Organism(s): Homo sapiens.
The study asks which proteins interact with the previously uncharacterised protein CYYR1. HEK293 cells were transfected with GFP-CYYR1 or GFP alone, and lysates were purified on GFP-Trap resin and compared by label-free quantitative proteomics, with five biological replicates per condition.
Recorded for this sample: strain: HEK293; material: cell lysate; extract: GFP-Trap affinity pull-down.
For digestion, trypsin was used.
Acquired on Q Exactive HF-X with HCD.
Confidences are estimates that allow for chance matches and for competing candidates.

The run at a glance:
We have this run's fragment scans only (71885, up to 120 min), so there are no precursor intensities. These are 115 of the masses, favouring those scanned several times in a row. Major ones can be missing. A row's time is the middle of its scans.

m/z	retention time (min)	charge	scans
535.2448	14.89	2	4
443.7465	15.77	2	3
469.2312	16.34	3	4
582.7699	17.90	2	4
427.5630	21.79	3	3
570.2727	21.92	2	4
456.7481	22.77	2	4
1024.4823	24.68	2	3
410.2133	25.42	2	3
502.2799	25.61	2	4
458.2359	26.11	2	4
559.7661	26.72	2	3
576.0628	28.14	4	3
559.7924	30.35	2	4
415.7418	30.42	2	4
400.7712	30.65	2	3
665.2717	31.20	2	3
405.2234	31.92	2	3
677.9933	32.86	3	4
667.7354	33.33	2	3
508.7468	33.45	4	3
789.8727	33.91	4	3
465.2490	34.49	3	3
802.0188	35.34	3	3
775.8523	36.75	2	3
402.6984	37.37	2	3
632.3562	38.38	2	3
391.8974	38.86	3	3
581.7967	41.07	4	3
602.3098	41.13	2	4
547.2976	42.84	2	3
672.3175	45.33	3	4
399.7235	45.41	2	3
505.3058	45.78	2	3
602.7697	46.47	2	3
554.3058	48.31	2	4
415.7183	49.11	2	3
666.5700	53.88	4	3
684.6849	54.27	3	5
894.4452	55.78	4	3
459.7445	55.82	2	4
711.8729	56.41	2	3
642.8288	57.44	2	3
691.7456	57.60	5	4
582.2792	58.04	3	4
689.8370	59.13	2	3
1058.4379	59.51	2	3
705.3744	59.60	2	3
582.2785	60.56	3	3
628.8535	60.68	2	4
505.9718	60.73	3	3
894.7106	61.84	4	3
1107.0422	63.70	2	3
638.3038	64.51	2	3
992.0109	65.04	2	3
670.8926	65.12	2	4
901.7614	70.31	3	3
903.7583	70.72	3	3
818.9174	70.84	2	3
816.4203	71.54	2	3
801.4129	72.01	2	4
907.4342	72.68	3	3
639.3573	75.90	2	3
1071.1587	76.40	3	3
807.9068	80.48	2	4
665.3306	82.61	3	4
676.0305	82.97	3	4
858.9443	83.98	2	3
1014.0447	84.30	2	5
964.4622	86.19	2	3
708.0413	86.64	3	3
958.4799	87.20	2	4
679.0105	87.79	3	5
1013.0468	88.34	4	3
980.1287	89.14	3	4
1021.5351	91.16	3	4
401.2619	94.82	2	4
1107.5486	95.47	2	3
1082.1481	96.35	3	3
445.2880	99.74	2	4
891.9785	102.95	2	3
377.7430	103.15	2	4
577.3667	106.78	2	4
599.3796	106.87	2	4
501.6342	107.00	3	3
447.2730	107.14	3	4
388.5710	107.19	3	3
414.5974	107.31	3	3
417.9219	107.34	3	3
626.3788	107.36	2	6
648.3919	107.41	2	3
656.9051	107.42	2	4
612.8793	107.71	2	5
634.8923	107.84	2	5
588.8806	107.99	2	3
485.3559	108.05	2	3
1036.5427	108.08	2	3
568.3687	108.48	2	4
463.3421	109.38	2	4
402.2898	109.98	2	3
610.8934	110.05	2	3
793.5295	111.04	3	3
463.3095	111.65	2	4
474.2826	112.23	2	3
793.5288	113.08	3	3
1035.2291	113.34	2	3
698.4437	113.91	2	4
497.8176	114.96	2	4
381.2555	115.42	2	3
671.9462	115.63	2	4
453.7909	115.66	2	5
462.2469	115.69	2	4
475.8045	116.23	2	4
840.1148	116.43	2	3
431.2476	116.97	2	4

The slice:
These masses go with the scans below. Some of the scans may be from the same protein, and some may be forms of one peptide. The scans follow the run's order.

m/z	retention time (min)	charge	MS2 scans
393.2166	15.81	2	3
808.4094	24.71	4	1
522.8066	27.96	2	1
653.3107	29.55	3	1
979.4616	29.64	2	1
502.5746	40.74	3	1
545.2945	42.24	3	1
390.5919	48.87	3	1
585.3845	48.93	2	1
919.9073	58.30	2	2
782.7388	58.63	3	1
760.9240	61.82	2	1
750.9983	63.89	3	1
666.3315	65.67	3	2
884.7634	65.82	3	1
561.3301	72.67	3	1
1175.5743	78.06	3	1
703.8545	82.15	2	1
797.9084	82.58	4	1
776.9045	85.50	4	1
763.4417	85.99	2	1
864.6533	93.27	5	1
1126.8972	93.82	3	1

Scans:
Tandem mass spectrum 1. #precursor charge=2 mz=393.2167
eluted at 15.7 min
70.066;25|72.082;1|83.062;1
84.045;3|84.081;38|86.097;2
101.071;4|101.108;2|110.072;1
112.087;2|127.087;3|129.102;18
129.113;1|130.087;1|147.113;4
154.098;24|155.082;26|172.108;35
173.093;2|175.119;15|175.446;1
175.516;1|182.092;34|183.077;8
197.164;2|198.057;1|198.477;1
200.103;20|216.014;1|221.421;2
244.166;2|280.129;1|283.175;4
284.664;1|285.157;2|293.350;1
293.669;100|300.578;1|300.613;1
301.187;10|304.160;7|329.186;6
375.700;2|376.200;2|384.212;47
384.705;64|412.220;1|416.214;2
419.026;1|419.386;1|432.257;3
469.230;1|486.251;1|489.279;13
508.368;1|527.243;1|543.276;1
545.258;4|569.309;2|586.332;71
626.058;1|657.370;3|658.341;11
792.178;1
Sequences that fit:
1. AQPAKDR, probability 0.35
Protein: Solute carrier organic anion transporter family member 6A1 (SLCO6A1, Q86UG4), if the peptide is right
Explained peaks: y1 +R (175.12), y4 +AKD (489.28), y5 +P (586.33), y5²⁺ (293.67), b2 +AQ (200.10), y5-NH3 (569.31), y5-H2O²⁺ (284.66), y5-NH3²⁺ (285.16), b2-H2O (182.09), b2-NH3 (183.08), b3-NH3 (280.13), a2 (172.11), parent-H2O²⁺ (384.21), parent-NH3²⁺ (384.71), internal-PAKD (412.22), P immonium (70.07), Q-NH3 immonium (84.05), K-NH3 immonium (84.08), Q immonium (101.07), K immonium (101.11), R-NH3 immonium (112.09), R immonium (129.11)

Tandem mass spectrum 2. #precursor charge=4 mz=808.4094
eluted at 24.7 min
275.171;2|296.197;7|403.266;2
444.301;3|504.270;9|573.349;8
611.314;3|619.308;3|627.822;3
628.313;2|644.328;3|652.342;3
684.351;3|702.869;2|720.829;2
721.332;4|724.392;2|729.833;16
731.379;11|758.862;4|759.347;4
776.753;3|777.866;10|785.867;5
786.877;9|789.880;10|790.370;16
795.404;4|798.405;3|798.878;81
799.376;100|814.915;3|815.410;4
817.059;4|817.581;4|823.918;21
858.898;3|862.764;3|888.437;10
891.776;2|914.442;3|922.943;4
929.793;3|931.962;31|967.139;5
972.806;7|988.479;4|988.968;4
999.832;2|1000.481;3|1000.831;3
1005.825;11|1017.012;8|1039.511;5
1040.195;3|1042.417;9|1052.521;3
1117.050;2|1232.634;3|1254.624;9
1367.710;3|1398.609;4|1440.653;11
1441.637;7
Sequences that fit: no peptide assigned

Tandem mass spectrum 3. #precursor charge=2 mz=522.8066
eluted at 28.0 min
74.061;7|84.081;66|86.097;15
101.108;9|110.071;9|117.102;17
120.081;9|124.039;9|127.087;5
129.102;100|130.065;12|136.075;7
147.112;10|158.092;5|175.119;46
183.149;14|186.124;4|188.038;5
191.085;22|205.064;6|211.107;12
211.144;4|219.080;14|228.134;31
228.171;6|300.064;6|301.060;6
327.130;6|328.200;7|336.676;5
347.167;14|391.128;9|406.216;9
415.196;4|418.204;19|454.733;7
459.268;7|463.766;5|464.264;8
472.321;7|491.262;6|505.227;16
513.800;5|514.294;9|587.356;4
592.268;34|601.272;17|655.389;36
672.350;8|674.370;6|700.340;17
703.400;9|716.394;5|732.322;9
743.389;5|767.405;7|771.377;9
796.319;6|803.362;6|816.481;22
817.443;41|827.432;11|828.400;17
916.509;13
Sequences that fit:
1. KVTEDALIR, probability 0.99
Protein: 2',5'-phosphodiesterase 12 (PDE12, Q6L8Q7)
Explained peaks: y1 +R (175.12), y4 +ALI (472.32), y5 +D (587.36), y6 +E (716.39), y7 +T (817.44), y8 +V (916.51), b2 +KV (228.17), y1-NH3 (158.09), b2-NH3 (211.14), a1 (101.11), parent-H2O²⁺ (513.80), parent-NH3²⁺ (514.29), T immonium (74.06), K-NH3 immonium (84.08), L/I immonium (86.10)

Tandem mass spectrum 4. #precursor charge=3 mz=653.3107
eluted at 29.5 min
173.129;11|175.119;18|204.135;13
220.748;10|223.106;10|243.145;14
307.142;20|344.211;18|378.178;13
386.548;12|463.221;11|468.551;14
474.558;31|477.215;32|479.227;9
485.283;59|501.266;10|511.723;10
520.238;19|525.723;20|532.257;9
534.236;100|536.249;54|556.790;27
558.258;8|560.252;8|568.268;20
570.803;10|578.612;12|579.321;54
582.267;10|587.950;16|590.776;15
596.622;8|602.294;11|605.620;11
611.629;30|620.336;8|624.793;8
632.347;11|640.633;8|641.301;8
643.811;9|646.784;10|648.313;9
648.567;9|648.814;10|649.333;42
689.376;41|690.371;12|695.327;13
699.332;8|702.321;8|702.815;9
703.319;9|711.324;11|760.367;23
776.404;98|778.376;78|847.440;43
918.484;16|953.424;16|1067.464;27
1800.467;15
Sequences that fit:
1. TGVHHYSGNNIELGTACGK, probability 0.99
Protein: Large ribosomal subunit protein eL30 (RPL30, P62888)
Explained peaks: y2 +GK (204.14), y3 +C (307.14), y4 +A (378.18), y5 +T (479.23), y6 +G (536.25), y7 +L (649.33), y8 +E (778.38), b5 (532.26), b6 +Y (695.33), b9 +SGN (953.42), b9²⁺ (477.22), b10 +N (1067.46), b10²⁺ (534.24), b11²⁺ +I (590.78), y8-H2O (760.37), b10-NH3²⁺ (525.72), b11-NH3²⁺ (582.27), b12-NH3²⁺ (646.78), b13-NH3²⁺ (703.32)

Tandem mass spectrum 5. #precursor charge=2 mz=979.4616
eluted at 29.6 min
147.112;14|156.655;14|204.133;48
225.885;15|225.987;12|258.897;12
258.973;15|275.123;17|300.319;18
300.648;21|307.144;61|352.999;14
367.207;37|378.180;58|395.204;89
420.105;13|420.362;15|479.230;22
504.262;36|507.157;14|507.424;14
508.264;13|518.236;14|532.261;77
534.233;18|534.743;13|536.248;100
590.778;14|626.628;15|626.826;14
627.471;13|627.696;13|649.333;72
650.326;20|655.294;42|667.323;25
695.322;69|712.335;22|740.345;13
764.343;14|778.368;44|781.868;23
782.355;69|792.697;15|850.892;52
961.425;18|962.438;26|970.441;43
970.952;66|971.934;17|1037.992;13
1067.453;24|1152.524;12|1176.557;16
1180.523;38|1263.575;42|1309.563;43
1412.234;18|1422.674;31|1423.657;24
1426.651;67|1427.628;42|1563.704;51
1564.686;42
The same neutral mass as scan 4, at another charge and at about the same time. The peaks in common include that scan's b11²⁺, y2, y3, y4, y5, y6, y7 and y8.
Sequences that fit:
1. TGVHHYSGNNIELGTACGK, probability 0.99
Protein: Large ribosomal subunit protein eL30 (RPL30, P62888)
Explained peaks: y1 +K (147.11), y2 +G (204.13), y3 +C (307.14), y4 +A (378.18), y5 +T (479.23), y6 +G (536.25), y7 +L (649.33), y8 +E (778.37), y12 (1176.56), y13 +S (1263.58), y14 +Y (1426.65), y15 +H (1563.70), y16²⁺ +H (850.89), b4 (395.20), b5 +H (532.26), b6 +Y (695.32), b7 +S (782.36), b10 +GNN (1067.45), b10²⁺ (534.23), b11²⁺ +I (590.78), b12²⁺ +E (655.29), b13 +L (1422.67), b14²⁺ +G (740.35), y6-H2O (518.24), b7-H2O (764.34), b15-H2O²⁺ (781.87), a4 (367.21), a5 (504.26), parent-H2O²⁺ (970.44), parent-NH3²⁺ (970.95), internal-HH (275.12)

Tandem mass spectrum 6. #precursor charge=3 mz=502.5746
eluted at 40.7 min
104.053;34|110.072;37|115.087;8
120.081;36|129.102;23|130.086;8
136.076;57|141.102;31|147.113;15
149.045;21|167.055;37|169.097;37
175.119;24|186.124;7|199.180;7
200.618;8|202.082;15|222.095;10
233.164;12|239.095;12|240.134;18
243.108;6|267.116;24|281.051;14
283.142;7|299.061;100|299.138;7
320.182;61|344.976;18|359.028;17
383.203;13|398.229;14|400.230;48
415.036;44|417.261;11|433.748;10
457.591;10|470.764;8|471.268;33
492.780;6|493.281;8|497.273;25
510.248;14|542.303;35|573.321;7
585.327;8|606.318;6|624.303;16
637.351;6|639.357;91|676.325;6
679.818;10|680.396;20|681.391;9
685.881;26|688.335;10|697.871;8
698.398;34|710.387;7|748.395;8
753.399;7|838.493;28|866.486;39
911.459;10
Sequences that fit:
1. MYSNVYYHITSK, probability 0.90
Protein: Chromosome alignment-maintaining phosphoprotein 1 (CHAMP1, Q96JM3)
Explained peaks: y1 +K (147.11), y5 (585.33), y6 +Y (748.40), y7 +Y (911.46), y10²⁺ +SNV (606.32), y1-H2O (129.10), y1-NH3 (130.09), a2 (267.12), M immonium (104.05), H immonium (110.07), Y immonium (136.08)

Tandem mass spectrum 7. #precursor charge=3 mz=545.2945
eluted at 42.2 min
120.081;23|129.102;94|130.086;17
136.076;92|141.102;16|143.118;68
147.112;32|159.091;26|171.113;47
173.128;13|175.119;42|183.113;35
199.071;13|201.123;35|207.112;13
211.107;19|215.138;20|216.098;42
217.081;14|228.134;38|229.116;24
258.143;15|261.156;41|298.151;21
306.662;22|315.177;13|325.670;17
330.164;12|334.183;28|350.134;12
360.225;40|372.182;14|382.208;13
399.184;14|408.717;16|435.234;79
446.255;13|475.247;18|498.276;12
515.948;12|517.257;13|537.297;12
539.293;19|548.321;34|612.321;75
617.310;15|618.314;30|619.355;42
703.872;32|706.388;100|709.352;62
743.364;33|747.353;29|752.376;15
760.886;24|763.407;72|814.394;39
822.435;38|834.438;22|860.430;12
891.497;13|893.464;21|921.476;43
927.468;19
Sequences that fit:
1. LNSELWKPESFRK, probability 0.99
Protein: Lysine-specific demethylase 3A (KDM3A, Q9Y4C1)
Explained peaks: y1 +K (147.11), y6 (763.41), y6²⁺ (382.21), y7 +K (891.50), y7²⁺ (446.26), y8²⁺ +W (539.29), y11²⁺ +SEL (703.87), y12²⁺ +N (760.89), b2 +LN (228.13), b6 (743.36), y1-H2O (129.10), y1-NH3 (130.09), y12-NH3²⁺ (752.38), b2-NH3 (211.11), F immonium (120.08), W immonium (159.09)

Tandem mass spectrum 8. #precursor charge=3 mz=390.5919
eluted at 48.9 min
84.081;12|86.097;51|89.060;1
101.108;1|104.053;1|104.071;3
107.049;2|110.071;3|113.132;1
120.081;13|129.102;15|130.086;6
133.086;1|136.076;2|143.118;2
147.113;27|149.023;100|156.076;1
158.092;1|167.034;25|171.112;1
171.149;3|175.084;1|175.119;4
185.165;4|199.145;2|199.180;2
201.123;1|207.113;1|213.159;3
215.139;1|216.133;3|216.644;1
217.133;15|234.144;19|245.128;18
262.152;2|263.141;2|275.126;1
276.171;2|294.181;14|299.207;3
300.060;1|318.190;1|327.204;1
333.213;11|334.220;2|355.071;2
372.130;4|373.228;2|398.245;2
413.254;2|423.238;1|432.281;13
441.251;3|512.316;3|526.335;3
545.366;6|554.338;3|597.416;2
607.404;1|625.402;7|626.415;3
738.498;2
Sequences that fit:
1. VKGLGGLIVVSK, probability 0.99
Protein: Isoaspartyl peptidase/L-asparaginase (ASRGL1, Q7L266)
Explained peaks: y1 +K (147.11), y2 +S (234.14), y3 +V (333.21), y4 +V (432.28), y4²⁺ (216.64), y5 +I (545.37), b6 (512.32), b7 +L (625.40), y1-H2O (129.10), y1-NH3 (130.09), y2-H2O (216.13), internal-KGL (299.21), K-NH3 immonium (84.08), L/I immonium (86.10), K immonium (101.11)

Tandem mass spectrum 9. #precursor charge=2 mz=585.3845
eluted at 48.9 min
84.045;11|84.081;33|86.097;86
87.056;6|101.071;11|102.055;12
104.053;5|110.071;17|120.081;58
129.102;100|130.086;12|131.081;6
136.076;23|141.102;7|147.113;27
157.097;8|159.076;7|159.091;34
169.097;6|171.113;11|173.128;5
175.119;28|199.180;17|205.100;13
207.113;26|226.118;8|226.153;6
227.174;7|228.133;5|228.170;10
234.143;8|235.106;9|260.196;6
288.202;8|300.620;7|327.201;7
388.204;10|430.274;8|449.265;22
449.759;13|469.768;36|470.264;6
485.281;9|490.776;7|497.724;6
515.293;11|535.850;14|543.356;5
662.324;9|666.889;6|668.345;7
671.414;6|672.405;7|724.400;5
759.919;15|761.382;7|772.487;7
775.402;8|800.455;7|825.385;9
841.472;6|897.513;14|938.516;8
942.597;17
Sequences that fit:
1. VKGLGGLIVVSK, probability 0.90
Protein: Isoaspartyl peptidase/L-asparaginase (ASRGL1, Q7L266)
Explained peaks: y1 +K (147.11), y2 +S (234.14), y8 (772.49), y10 +GL (942.60), y11²⁺ +K (535.85), b2 +VK (228.17), y1-H2O (129.10), y1-NH3 (130.09), K-NH3 immonium (84.08), L/I immonium (86.10)

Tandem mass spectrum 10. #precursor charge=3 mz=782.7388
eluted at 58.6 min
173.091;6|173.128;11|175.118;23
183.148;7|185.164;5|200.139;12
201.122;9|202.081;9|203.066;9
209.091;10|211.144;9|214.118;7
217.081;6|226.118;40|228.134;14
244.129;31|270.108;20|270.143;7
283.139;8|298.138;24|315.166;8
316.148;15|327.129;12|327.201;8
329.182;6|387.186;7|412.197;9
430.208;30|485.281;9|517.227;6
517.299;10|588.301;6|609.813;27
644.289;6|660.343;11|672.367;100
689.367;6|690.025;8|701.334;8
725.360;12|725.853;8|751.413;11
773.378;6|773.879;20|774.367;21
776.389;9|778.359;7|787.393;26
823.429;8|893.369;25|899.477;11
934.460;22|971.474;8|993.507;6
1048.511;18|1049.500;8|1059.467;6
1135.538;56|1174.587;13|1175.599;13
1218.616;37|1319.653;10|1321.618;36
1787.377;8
Sequences that fit:
1. DSLASNIVNLTPQNQPHPTATK, probability 0.90
Protein: Calmodulin-regulated spectrin-associated protein 1 (CAMSAP1, Q5T5Y3)
Explained peaks: y5 (517.30), y7 +PH (751.41), y9 +NQ (993.51), y11 +PQ (1218.62), y11²⁺ (609.81), y12 +T (1319.65), y12²⁺ (660.34), y15²⁺ +VNL (823.43), b2 +DS (203.07), b3 +L (316.15), b4 +A (387.19), b7 +SNI (701.33), b3-H2O (298.14)
Likely co-fragmented peptide: DKWSNFDPTGLER [z=2] - y1 (175.12), b2 (244.13), b3 (430.21), y6 (672.37), y7 (787.39), b7 (893.37), y8 (934.46), y10 (1135.54), y11 (1321.62)

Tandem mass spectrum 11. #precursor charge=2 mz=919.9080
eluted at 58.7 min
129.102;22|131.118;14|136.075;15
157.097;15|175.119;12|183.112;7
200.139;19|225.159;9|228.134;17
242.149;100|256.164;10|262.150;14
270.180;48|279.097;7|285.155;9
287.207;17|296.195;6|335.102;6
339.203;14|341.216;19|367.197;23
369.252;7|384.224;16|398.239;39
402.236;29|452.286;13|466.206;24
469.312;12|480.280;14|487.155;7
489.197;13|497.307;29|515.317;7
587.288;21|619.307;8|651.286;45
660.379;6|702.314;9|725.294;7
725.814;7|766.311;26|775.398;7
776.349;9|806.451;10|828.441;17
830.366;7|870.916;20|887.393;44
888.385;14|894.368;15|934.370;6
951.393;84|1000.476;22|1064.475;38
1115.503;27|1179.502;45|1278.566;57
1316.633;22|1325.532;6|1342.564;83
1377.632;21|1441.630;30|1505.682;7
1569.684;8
Sequences that fit:
1. SCGSSTPDEFPTDIPGTK, probability 0.90
Protein: Eukaryotic translation initiation factor 2 subunit 3 (EIF2S3, P41091)
Explained peaks: y4 (402.24), y5 +I (515.32), y8 +PTD (828.44), y12 (1316.63), b4 (335.10), y1-H2O (129.10), y4-H2O (384.22), y5-H2O (497.31)
Likely co-fragmented peptide: GVIQVYDLGQDGQGM[+15.9949]SR [z=2] - b2 (157.10), y1 (175.12), y2 (262.15), b3 (270.18), b4 (398.24), y4 (466.21), y6 (651.29), y7 (766.31), b7 (775.40), y8 (894.37), y9 (951.39), y10 (1064.48), y11 (1179.50), y12 (1342.56), y13 (1441.63), y14 (1569.68)

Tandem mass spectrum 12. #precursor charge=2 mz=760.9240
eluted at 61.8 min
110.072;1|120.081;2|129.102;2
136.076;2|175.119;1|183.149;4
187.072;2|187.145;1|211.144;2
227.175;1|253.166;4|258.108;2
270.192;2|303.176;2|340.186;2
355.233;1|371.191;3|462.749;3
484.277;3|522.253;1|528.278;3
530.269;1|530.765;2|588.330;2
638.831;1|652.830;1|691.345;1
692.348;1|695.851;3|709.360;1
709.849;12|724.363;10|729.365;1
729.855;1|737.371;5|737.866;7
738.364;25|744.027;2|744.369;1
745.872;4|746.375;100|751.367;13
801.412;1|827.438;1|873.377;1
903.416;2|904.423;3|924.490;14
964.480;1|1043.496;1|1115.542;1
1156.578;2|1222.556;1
Sequences that fit:
1. ILQELPPLGGGAEAR, probability 0.90
Protein: LanC-like protein 3 (LANCL3, Q6ZV70)
Explained peaks: y1 +R (175.12), y9 (827.44), y10 +P (924.49), y10²⁺ (462.75), b2 +IL (227.18), b3 +Q (355.23), b4 +E (484.28), y13-H2O²⁺ (638.83)

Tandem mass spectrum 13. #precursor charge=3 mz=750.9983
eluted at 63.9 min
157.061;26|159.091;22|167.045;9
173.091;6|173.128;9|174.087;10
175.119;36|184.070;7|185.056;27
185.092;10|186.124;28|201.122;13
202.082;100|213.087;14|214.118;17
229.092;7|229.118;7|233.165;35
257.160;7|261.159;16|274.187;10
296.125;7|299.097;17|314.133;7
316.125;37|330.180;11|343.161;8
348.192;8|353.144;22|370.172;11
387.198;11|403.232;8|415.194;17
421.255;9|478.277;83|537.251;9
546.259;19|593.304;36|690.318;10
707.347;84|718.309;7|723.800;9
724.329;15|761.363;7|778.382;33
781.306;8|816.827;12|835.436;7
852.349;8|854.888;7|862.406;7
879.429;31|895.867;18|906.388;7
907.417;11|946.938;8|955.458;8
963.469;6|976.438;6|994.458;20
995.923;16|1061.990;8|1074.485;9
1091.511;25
Sequences that fit:
1. FLSLSAADGSDGSHDSWDVER, probability 0.99
Protein: Lysine-specific demethylase 3A (KDM3A, Q9Y4C1)
Explained peaks: y1 +R (175.12), y3 +VE (403.23), y7 (906.39), y13²⁺ (723.80), y14²⁺ +D (781.31), y15²⁺ +A (816.83), y16²⁺ +A (852.35), y17²⁺ +S (895.87), y19²⁺ +SL (995.92), b2 +FL (261.16), b3 +S (348.19), b3-H2O (330.18), a2 (233.17), W immonium (159.09)
Likely co-fragmented peptide: SNNVEMDWVLKHTGPNSPDTANDGFVR [z=4] - b2 (202.08), y2 (274.19), b3 (316.13), b4 (415.19), y3 (421.26), y4 (478.28), y5 (593.30), y6 (707.35), y7 (778.38), y8 (879.43), y9 (994.46), y10 (1091.51)

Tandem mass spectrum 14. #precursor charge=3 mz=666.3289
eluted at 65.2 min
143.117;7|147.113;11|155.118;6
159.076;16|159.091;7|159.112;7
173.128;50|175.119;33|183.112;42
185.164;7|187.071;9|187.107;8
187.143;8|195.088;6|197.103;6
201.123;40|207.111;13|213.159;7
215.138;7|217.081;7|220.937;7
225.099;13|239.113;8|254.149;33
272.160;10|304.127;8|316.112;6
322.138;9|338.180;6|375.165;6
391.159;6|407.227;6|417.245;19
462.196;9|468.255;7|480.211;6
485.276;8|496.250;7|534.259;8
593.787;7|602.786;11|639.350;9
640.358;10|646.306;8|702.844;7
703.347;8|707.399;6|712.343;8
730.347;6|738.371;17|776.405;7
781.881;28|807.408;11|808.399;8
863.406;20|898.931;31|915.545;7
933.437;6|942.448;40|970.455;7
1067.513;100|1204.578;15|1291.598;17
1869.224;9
Sequences that fit:
1. ISAYSALSHPYFQDLER, probability 0.99
Protein: Cyclin-dependent kinase 6 (CDK6, Q00534)
Explained peaks: y1 +R (175.12), y3 +LE (417.25), y6 +FQD (807.41), y7 +Y (970.46), y8 +P (1067.51), y8²⁺ (534.26), y9 +H (1204.58), y9²⁺ (602.79), y10 +S (1291.60), y10²⁺ (646.31), y11²⁺ +L (702.84), y12²⁺ +A (738.37), y13²⁺ +S (781.88), y14²⁺ +Y (863.41), y15²⁺ +A (898.93), y16²⁺ +S (942.45), b2 +IS (201.12), b3 +A (272.16), y9-H2O²⁺ (593.79), y16-H2O²⁺ (933.44), b2-H2O (183.11), b3-H2O (254.15), a2 (173.13), internal-SA (159.08), internal-SH-CO (197.10), internal-SH (225.10), internal-SAY-H2O (304.13), internal-SAY (322.14), internal-LSH (338.18), internal-FQD (391.16), y11²⁺ isotope (703.35)

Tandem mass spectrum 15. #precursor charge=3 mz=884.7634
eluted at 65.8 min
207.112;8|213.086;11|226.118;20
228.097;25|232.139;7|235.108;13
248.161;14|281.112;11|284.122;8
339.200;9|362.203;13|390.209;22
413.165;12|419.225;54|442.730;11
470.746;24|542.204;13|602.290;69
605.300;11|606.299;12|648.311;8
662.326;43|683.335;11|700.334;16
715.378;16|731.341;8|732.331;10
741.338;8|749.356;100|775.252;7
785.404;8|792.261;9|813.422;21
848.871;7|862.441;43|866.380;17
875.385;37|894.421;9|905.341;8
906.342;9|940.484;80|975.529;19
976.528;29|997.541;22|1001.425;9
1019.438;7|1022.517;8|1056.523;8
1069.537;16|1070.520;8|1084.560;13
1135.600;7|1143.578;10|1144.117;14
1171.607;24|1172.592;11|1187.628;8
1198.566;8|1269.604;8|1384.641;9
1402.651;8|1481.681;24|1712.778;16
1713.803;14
Sequences that fit:
1. SGRNDGLLALSSPDAEEPQLPDGTGR, probability 0.99
Protein: Isoform 5 of Protein transport protein Sec16A (SEC16A, O15027-5)
Explained peaks: y2 +GR (232.14), y4 +GT (390.21), y6 +PD (602.29), y7 +L (715.38), y9 +PQ (940.48), y9²⁺ (470.75), y10 +E (1069.54), y11 +E (1198.57), y12 +A (1269.60), y13 +D (1384.64), y14 +P (1481.68), y14²⁺ (741.34), b7 (700.33), b8 +L (813.42), b9²⁺ +A (442.73), b10 +L (997.54), b11 +S (1084.56), b12 +S (1171.61), b17 (1712.78), y14-H2O²⁺ (732.33), b14-H2O²⁺ (683.34), internal-PDA (284.12), internal-PQL (339.20), internal-PDAE (413.17)

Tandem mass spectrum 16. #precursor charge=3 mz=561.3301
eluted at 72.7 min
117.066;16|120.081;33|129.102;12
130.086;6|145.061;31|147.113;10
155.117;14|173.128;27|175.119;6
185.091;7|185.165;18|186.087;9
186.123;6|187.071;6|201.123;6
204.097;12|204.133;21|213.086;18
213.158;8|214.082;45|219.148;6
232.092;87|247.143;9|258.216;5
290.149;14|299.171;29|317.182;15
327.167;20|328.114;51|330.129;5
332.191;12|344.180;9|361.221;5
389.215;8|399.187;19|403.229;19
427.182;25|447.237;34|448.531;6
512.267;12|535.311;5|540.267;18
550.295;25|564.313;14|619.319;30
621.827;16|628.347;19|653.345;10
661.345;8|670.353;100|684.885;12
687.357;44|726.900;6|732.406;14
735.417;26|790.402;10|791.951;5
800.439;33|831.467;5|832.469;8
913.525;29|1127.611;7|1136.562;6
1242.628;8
Sequences that fit:
1. VLTLGESWPVLVGRR, probability 0.90
Protein: Lysine-specific demethylase 3A (KDM3A, Q9Y4C1)
Explained peaks: y1 +R (175.12), y9²⁺ (535.31), y11²⁺ +GE (628.35), y12²⁺ +L (684.89), y13²⁺ +T (735.42), y14²⁺ +L (791.95), b2 +VL (213.16), y13-NH3²⁺ (726.90), a2 (185.17)

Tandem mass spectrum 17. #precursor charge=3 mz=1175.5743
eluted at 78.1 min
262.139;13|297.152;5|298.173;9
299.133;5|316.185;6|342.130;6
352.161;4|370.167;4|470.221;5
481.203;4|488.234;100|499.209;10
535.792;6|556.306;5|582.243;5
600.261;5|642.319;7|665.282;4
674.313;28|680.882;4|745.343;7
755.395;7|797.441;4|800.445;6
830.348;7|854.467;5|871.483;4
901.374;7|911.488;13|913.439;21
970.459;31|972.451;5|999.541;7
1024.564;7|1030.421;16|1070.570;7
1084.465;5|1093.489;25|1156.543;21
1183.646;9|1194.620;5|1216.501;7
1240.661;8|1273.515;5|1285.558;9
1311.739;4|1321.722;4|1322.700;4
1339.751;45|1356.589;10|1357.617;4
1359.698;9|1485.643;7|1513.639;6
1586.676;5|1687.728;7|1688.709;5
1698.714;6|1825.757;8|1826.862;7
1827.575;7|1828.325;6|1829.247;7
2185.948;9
Sequences that fit:
1. TTLLGGKEAQALGVPGGSAETTEAEWGPAAWPEDK, probability 0.90
Protein: Leukocyte receptor cluster member 9 (LENG9, Q96B70)
Explained peaks: y2 +DK (262.14), y4 +PE (488.23), y5 +W (674.31), y6 +A (745.34), y8 +PA (913.44), y9 +G (970.46), y10 +W (1156.54), y11 +E (1285.56), y12 +A (1356.59), y13 +E (1485.64), y14 +T (1586.68), y15 +T (1687.73), y21 (2185.95), y21²⁺ (1093.49), b3 +TTL (316.19), b8 (800.45), b9 +A (871.48), b10 +Q (999.54), b11 +A (1070.57), b11²⁺ (535.79), b12 +L (1183.65), b13 +G (1240.66), b14 +V (1339.75), y4-H2O (470.22), y21-H2O²⁺ (1084.47), b3-H2O (298.17), b9-NH3 (854.47), b14-H2O (1321.72), b14-NH3 (1322.70), internal-GPAA (297.15), internal-PGGS (299.13), internal-PED (342.13), internal-PGGSAE (499.21)

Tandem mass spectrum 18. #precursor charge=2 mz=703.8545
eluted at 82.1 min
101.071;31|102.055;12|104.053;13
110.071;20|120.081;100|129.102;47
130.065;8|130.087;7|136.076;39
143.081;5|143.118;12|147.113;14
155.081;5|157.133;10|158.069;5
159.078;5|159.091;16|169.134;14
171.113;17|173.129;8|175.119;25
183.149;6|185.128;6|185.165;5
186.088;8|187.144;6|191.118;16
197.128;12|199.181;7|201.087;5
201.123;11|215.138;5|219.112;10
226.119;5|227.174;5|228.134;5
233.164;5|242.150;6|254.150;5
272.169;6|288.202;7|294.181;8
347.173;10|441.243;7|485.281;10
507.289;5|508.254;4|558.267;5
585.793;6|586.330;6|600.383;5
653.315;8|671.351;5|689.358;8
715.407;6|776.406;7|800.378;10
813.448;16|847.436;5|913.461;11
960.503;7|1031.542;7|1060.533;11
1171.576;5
Sequences that fit:
1. FAQFLFTEEFK, probability 0.99
Protein: LanC-like protein 3 (LANCL3, Q6ZV70)
Explained peaks: y1 +K (147.11), y2 +F (294.18), y5 +TEE (653.32), y6 +F (800.38), y7 +L (913.46), y8 +F (1060.53), b2 +FA (219.11), b3 +Q (347.17), y1-H2O (129.10), y1-NH3 (130.09), y9-NH3 (1171.58), y9-H2O²⁺ (585.79), a2 (191.12), Q immonium (101.07), E immonium (102.06), F immonium (120.08)

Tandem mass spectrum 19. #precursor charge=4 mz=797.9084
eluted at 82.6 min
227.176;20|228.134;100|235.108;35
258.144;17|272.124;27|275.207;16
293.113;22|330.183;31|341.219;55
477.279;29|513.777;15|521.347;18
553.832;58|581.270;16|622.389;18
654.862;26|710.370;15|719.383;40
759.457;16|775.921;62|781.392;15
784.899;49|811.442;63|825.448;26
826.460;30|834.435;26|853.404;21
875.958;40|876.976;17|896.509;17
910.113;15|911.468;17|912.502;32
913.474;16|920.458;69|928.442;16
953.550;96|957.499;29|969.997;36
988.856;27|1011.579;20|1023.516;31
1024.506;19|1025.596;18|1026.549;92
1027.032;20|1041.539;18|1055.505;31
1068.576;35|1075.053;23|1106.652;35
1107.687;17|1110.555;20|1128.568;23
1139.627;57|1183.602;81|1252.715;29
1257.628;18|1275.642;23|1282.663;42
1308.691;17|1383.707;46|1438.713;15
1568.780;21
Sequences that fit:
1. FSLLSQHDISFYEALESDPLHKELLEK, probability 0.99
Protein: 2',5'-phosphodiesterase 12 (PDE12, Q6L8Q7)
Explained peaks: y6 (759.46), y7 +H (896.51), y9 +PL (1106.65), y9²⁺ (553.83), y11 +SD (1308.69), y11²⁺ (654.86), y12²⁺ +E (719.38), y13²⁺ +L (775.92), y14²⁺ +A (811.44), y15²⁺ +E (875.96), y16²⁺ +Y (957.50), y23³⁺ (910.11), b2 +FS (235.11), b8 (928.44), b9 +I (1041.54), b10 +S (1128.57), b11 +F (1275.64), b12 +Y (1438.71), y2-H2O (258.14), y12-H2O²⁺ (710.37), b3-H2O (330.18), b9-H2O (1023.52), b9-NH3 (1024.51), b10-H2O (1110.56), b11-H2O (1257.63)

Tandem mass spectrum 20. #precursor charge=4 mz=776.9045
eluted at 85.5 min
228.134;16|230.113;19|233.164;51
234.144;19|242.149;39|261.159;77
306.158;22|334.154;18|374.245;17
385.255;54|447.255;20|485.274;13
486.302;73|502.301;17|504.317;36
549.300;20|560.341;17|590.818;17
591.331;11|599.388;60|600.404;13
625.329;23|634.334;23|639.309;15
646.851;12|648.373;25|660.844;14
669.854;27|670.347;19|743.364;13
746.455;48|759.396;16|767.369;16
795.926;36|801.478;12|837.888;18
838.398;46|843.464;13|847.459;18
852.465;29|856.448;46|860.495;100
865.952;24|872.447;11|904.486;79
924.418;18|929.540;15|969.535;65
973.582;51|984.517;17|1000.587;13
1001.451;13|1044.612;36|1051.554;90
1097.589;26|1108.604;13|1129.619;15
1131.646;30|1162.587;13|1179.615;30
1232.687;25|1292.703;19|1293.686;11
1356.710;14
Sequences that fit:
1. KVTEDALIRTVSYNILADTYAQTEFSR, probability 0.90
Protein: 2',5'-phosphodiesterase 12 (PDE12, Q6L8Q7)
Explained peaks: y5 (639.31), y6 +Q (767.37), y7 +A (838.40), y8 +Y (1001.45), b14²⁺ (795.93), b15²⁺ +I (852.47), b23³⁺ (856.45), b12-H2O²⁺ (648.37), b15-H2O²⁺ (843.46)
Likely co-fragmented peptide: IGTADRELIQTSALNFLTPLR [z=3] - y3 (385.26), y4 (486.30), y5 (599.39), b7 (743.36), y6 (746.46), y7 (860.50), b9 (969.54), y8 (973.58), y9 (1044.61), b10 (1097.59), y10 (1131.65), b13 (1356.71)

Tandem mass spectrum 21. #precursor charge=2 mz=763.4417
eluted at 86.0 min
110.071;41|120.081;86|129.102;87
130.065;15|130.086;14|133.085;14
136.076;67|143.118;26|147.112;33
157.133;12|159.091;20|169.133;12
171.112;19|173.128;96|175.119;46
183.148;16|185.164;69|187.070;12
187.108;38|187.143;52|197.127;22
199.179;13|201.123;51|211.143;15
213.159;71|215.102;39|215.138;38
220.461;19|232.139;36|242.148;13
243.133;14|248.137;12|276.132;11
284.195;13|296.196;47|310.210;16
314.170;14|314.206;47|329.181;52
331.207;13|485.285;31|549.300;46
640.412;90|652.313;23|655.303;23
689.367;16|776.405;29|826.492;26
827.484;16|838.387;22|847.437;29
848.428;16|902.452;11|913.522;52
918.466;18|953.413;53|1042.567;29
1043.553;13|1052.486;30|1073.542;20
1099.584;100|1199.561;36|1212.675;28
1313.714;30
Sequences that fit:
1. VLTLGESWPVLVGR, probability 0.99
Protein: Lysine-specific demethylase 3A (KDM3A, Q9Y4C1)
Explained peaks: y1 +R (175.12), y2 +G (232.14), y3 +V (331.21), y6 +PVL (640.41), y7 +W (826.49), y8 +S (913.52), y9 +E (1042.57), y10 +G (1099.58), y11 +L (1212.68), y12 +T (1313.71), b2 +VL (213.16), b3 +T (314.21), b3-H2O (296.20), a2 (185.16), internal-PVL (310.21), W immonium (159.09)
Likely co-fragmented peptide: SIQFVDWCPTGFK [z=2] - y1 (147.11), b2 (201.12), b3 (329.18), y5 (549.30), y6 (652.31), y7 (838.39), y8 (953.41), y9 (1052.49)

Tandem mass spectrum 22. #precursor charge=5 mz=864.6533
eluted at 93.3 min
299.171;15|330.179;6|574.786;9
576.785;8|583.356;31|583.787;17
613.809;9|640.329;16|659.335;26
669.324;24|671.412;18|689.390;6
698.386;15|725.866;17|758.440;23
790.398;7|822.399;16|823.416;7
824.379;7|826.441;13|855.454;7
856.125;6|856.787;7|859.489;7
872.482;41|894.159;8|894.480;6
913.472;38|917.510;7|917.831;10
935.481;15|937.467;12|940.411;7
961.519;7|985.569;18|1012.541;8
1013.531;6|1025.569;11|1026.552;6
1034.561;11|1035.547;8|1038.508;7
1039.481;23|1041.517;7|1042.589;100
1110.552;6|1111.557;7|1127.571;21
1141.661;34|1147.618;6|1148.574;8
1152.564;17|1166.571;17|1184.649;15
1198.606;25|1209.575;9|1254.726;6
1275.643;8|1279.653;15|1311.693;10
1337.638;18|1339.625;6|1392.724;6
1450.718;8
Sequences that fit:
1. FSLLSQHDISFYEALESDPLHKELLEKLVLYPSAQEK with an M+2 precursor, probability 0.90
Protein: 2',5'-phosphodiesterase 12 (PDE12, Q6L8Q7)
Explained peaks: y6 (659.34), y7 +Y (822.40), y8 +L (935.48), y9 +V (1034.56), y10 +L (1147.62), y22³⁺ (856.13), y24³⁺ +AL (917.51), b9 (1041.52), b11 +SF (1275.64), b22²⁺ (1279.65), b3-H2O (330.18), b10-H2O (1110.55), b10-NH3 (1111.56)

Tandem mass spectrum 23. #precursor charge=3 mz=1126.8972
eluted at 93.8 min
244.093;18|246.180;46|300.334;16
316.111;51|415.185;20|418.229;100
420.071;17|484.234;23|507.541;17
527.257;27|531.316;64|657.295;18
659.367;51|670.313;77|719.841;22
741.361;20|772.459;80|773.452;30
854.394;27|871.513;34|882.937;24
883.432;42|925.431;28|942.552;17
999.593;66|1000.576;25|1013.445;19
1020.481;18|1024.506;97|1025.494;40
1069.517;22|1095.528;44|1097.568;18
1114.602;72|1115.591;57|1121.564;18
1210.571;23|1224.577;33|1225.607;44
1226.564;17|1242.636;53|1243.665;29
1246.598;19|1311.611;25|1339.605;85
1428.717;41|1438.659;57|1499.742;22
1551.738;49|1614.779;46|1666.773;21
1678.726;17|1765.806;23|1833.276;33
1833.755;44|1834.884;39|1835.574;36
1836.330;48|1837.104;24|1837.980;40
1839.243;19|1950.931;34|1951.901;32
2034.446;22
Sequences that fit:
1. LYYREEAVAEDVLNVDAWQDGAVLQIGDVK, probability 0.99
Protein: 2',5'-phosphodiesterase 12 (PDE12, Q6L8Q7)
Explained peaks: y2 +VK (246.18), y4 +GD (418.23), y5 +I (531.32), y6 +Q (659.37), y7 +L (772.46), y8 +V (871.51), y9 +A (942.55), y10 +G (999.59), y11 +D (1114.60), y12 +Q (1242.64), y13 +W (1428.72), y15 +DA (1614.78), b6 (854.39), b7 +A (925.43), b8 +V (1024.51), b9 +A (1095.53), b10 +E (1224.58), b11 +D (1339.61), b11²⁺ (670.31), b12 +V (1438.66), b12²⁺ (719.84), b13 +L (1551.74), b15²⁺ +NV (882.94), b17 +DA (1950.93), y11-NH3 (1097.57), y20-NH3²⁺ (1069.52), b21-NH3²⁺ (1210.57), a11 (1311.61), internal-QD (244.09), internal-AED (316.11), b15²⁺ isotope (883.43)

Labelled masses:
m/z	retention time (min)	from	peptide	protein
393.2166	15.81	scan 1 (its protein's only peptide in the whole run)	AQPAKDR (only a guess)	SLCO6A1, if the peptide is right (rests on one peptide)
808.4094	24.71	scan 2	unassigned	-
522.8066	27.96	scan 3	KVTEDALIR	PDE12
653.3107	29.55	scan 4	TGVHHYSGNNIELGTACGK	RPL30
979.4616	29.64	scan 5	TGVHHYSGNNIELGTACGK	RPL30
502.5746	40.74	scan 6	MYSNVYYHITSK	CHAMP1
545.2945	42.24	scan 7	LNSELWKPESFRK	KDM3A
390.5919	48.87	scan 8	VKGLGGLIVVSK	ASRGL1
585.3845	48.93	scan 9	VKGLGGLIVVSK	ASRGL1
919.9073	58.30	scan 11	SCGSSTPDEFPTDIPGTK	EIF2S3
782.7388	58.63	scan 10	DSLASNIVNLTPQNQPHPTATK	CAMSAP1
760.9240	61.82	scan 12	ILQELPPLGGGAEAR	LANCL3
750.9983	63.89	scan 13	FLSLSAADGSDGSHDSWDVER	KDM3A
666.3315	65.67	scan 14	ISAYSALSHPYFQDLER	CDK6
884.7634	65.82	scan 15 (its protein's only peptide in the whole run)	SGRNDGLLALSSPDAEEPQLPDGTGR	SEC16A (rests on one peptide)
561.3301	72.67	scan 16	VLTLGESWPVLVGRR	KDM3A
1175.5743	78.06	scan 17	TTLLGGKEAQALGVPGGSAETTEAEWGPAAWPEDK	LENG9
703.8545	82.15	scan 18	FAQFLFTEEFK	LANCL3
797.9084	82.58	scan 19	FSLLSQHDISFYEALESDPLHKELLEK	PDE12
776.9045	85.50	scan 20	KVTEDALIRTVSYNILADTYAQTEFSR	PDE12
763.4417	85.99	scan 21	VLTLGESWPVLVGR	KDM3A
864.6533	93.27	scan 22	FSLLSQHDISFYEALESDPLHKELLEKLVLYPSAQEK with an M+2 precursor	PDE12
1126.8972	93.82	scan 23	LYYREEAVAEDVLNVDAWQDGAVLQIGDVK	PDE12

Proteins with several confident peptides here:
- Scans 3, 19, 20, 22 and 23: 5 peptides of 2',5'-phosphodiesterase 12 (PDE12, Q6L8Q7). These scans cover residues 125-154, 288-314 and 391-427 of its 609 residues.
- Scans 7, 13, 16 and 21: 4 peptides of Lysine-specific demethylase 3A (KDM3A, Q9Y4C1). These scans cover residues 2-37 and 985-997 of its 1321 residues.
- Scans 12 and 18: 2 peptides of LanC-like protein 3 (LANCL3, Q6ZV70). These scans cover residues 38-52 and 369-379 of its 420 residues.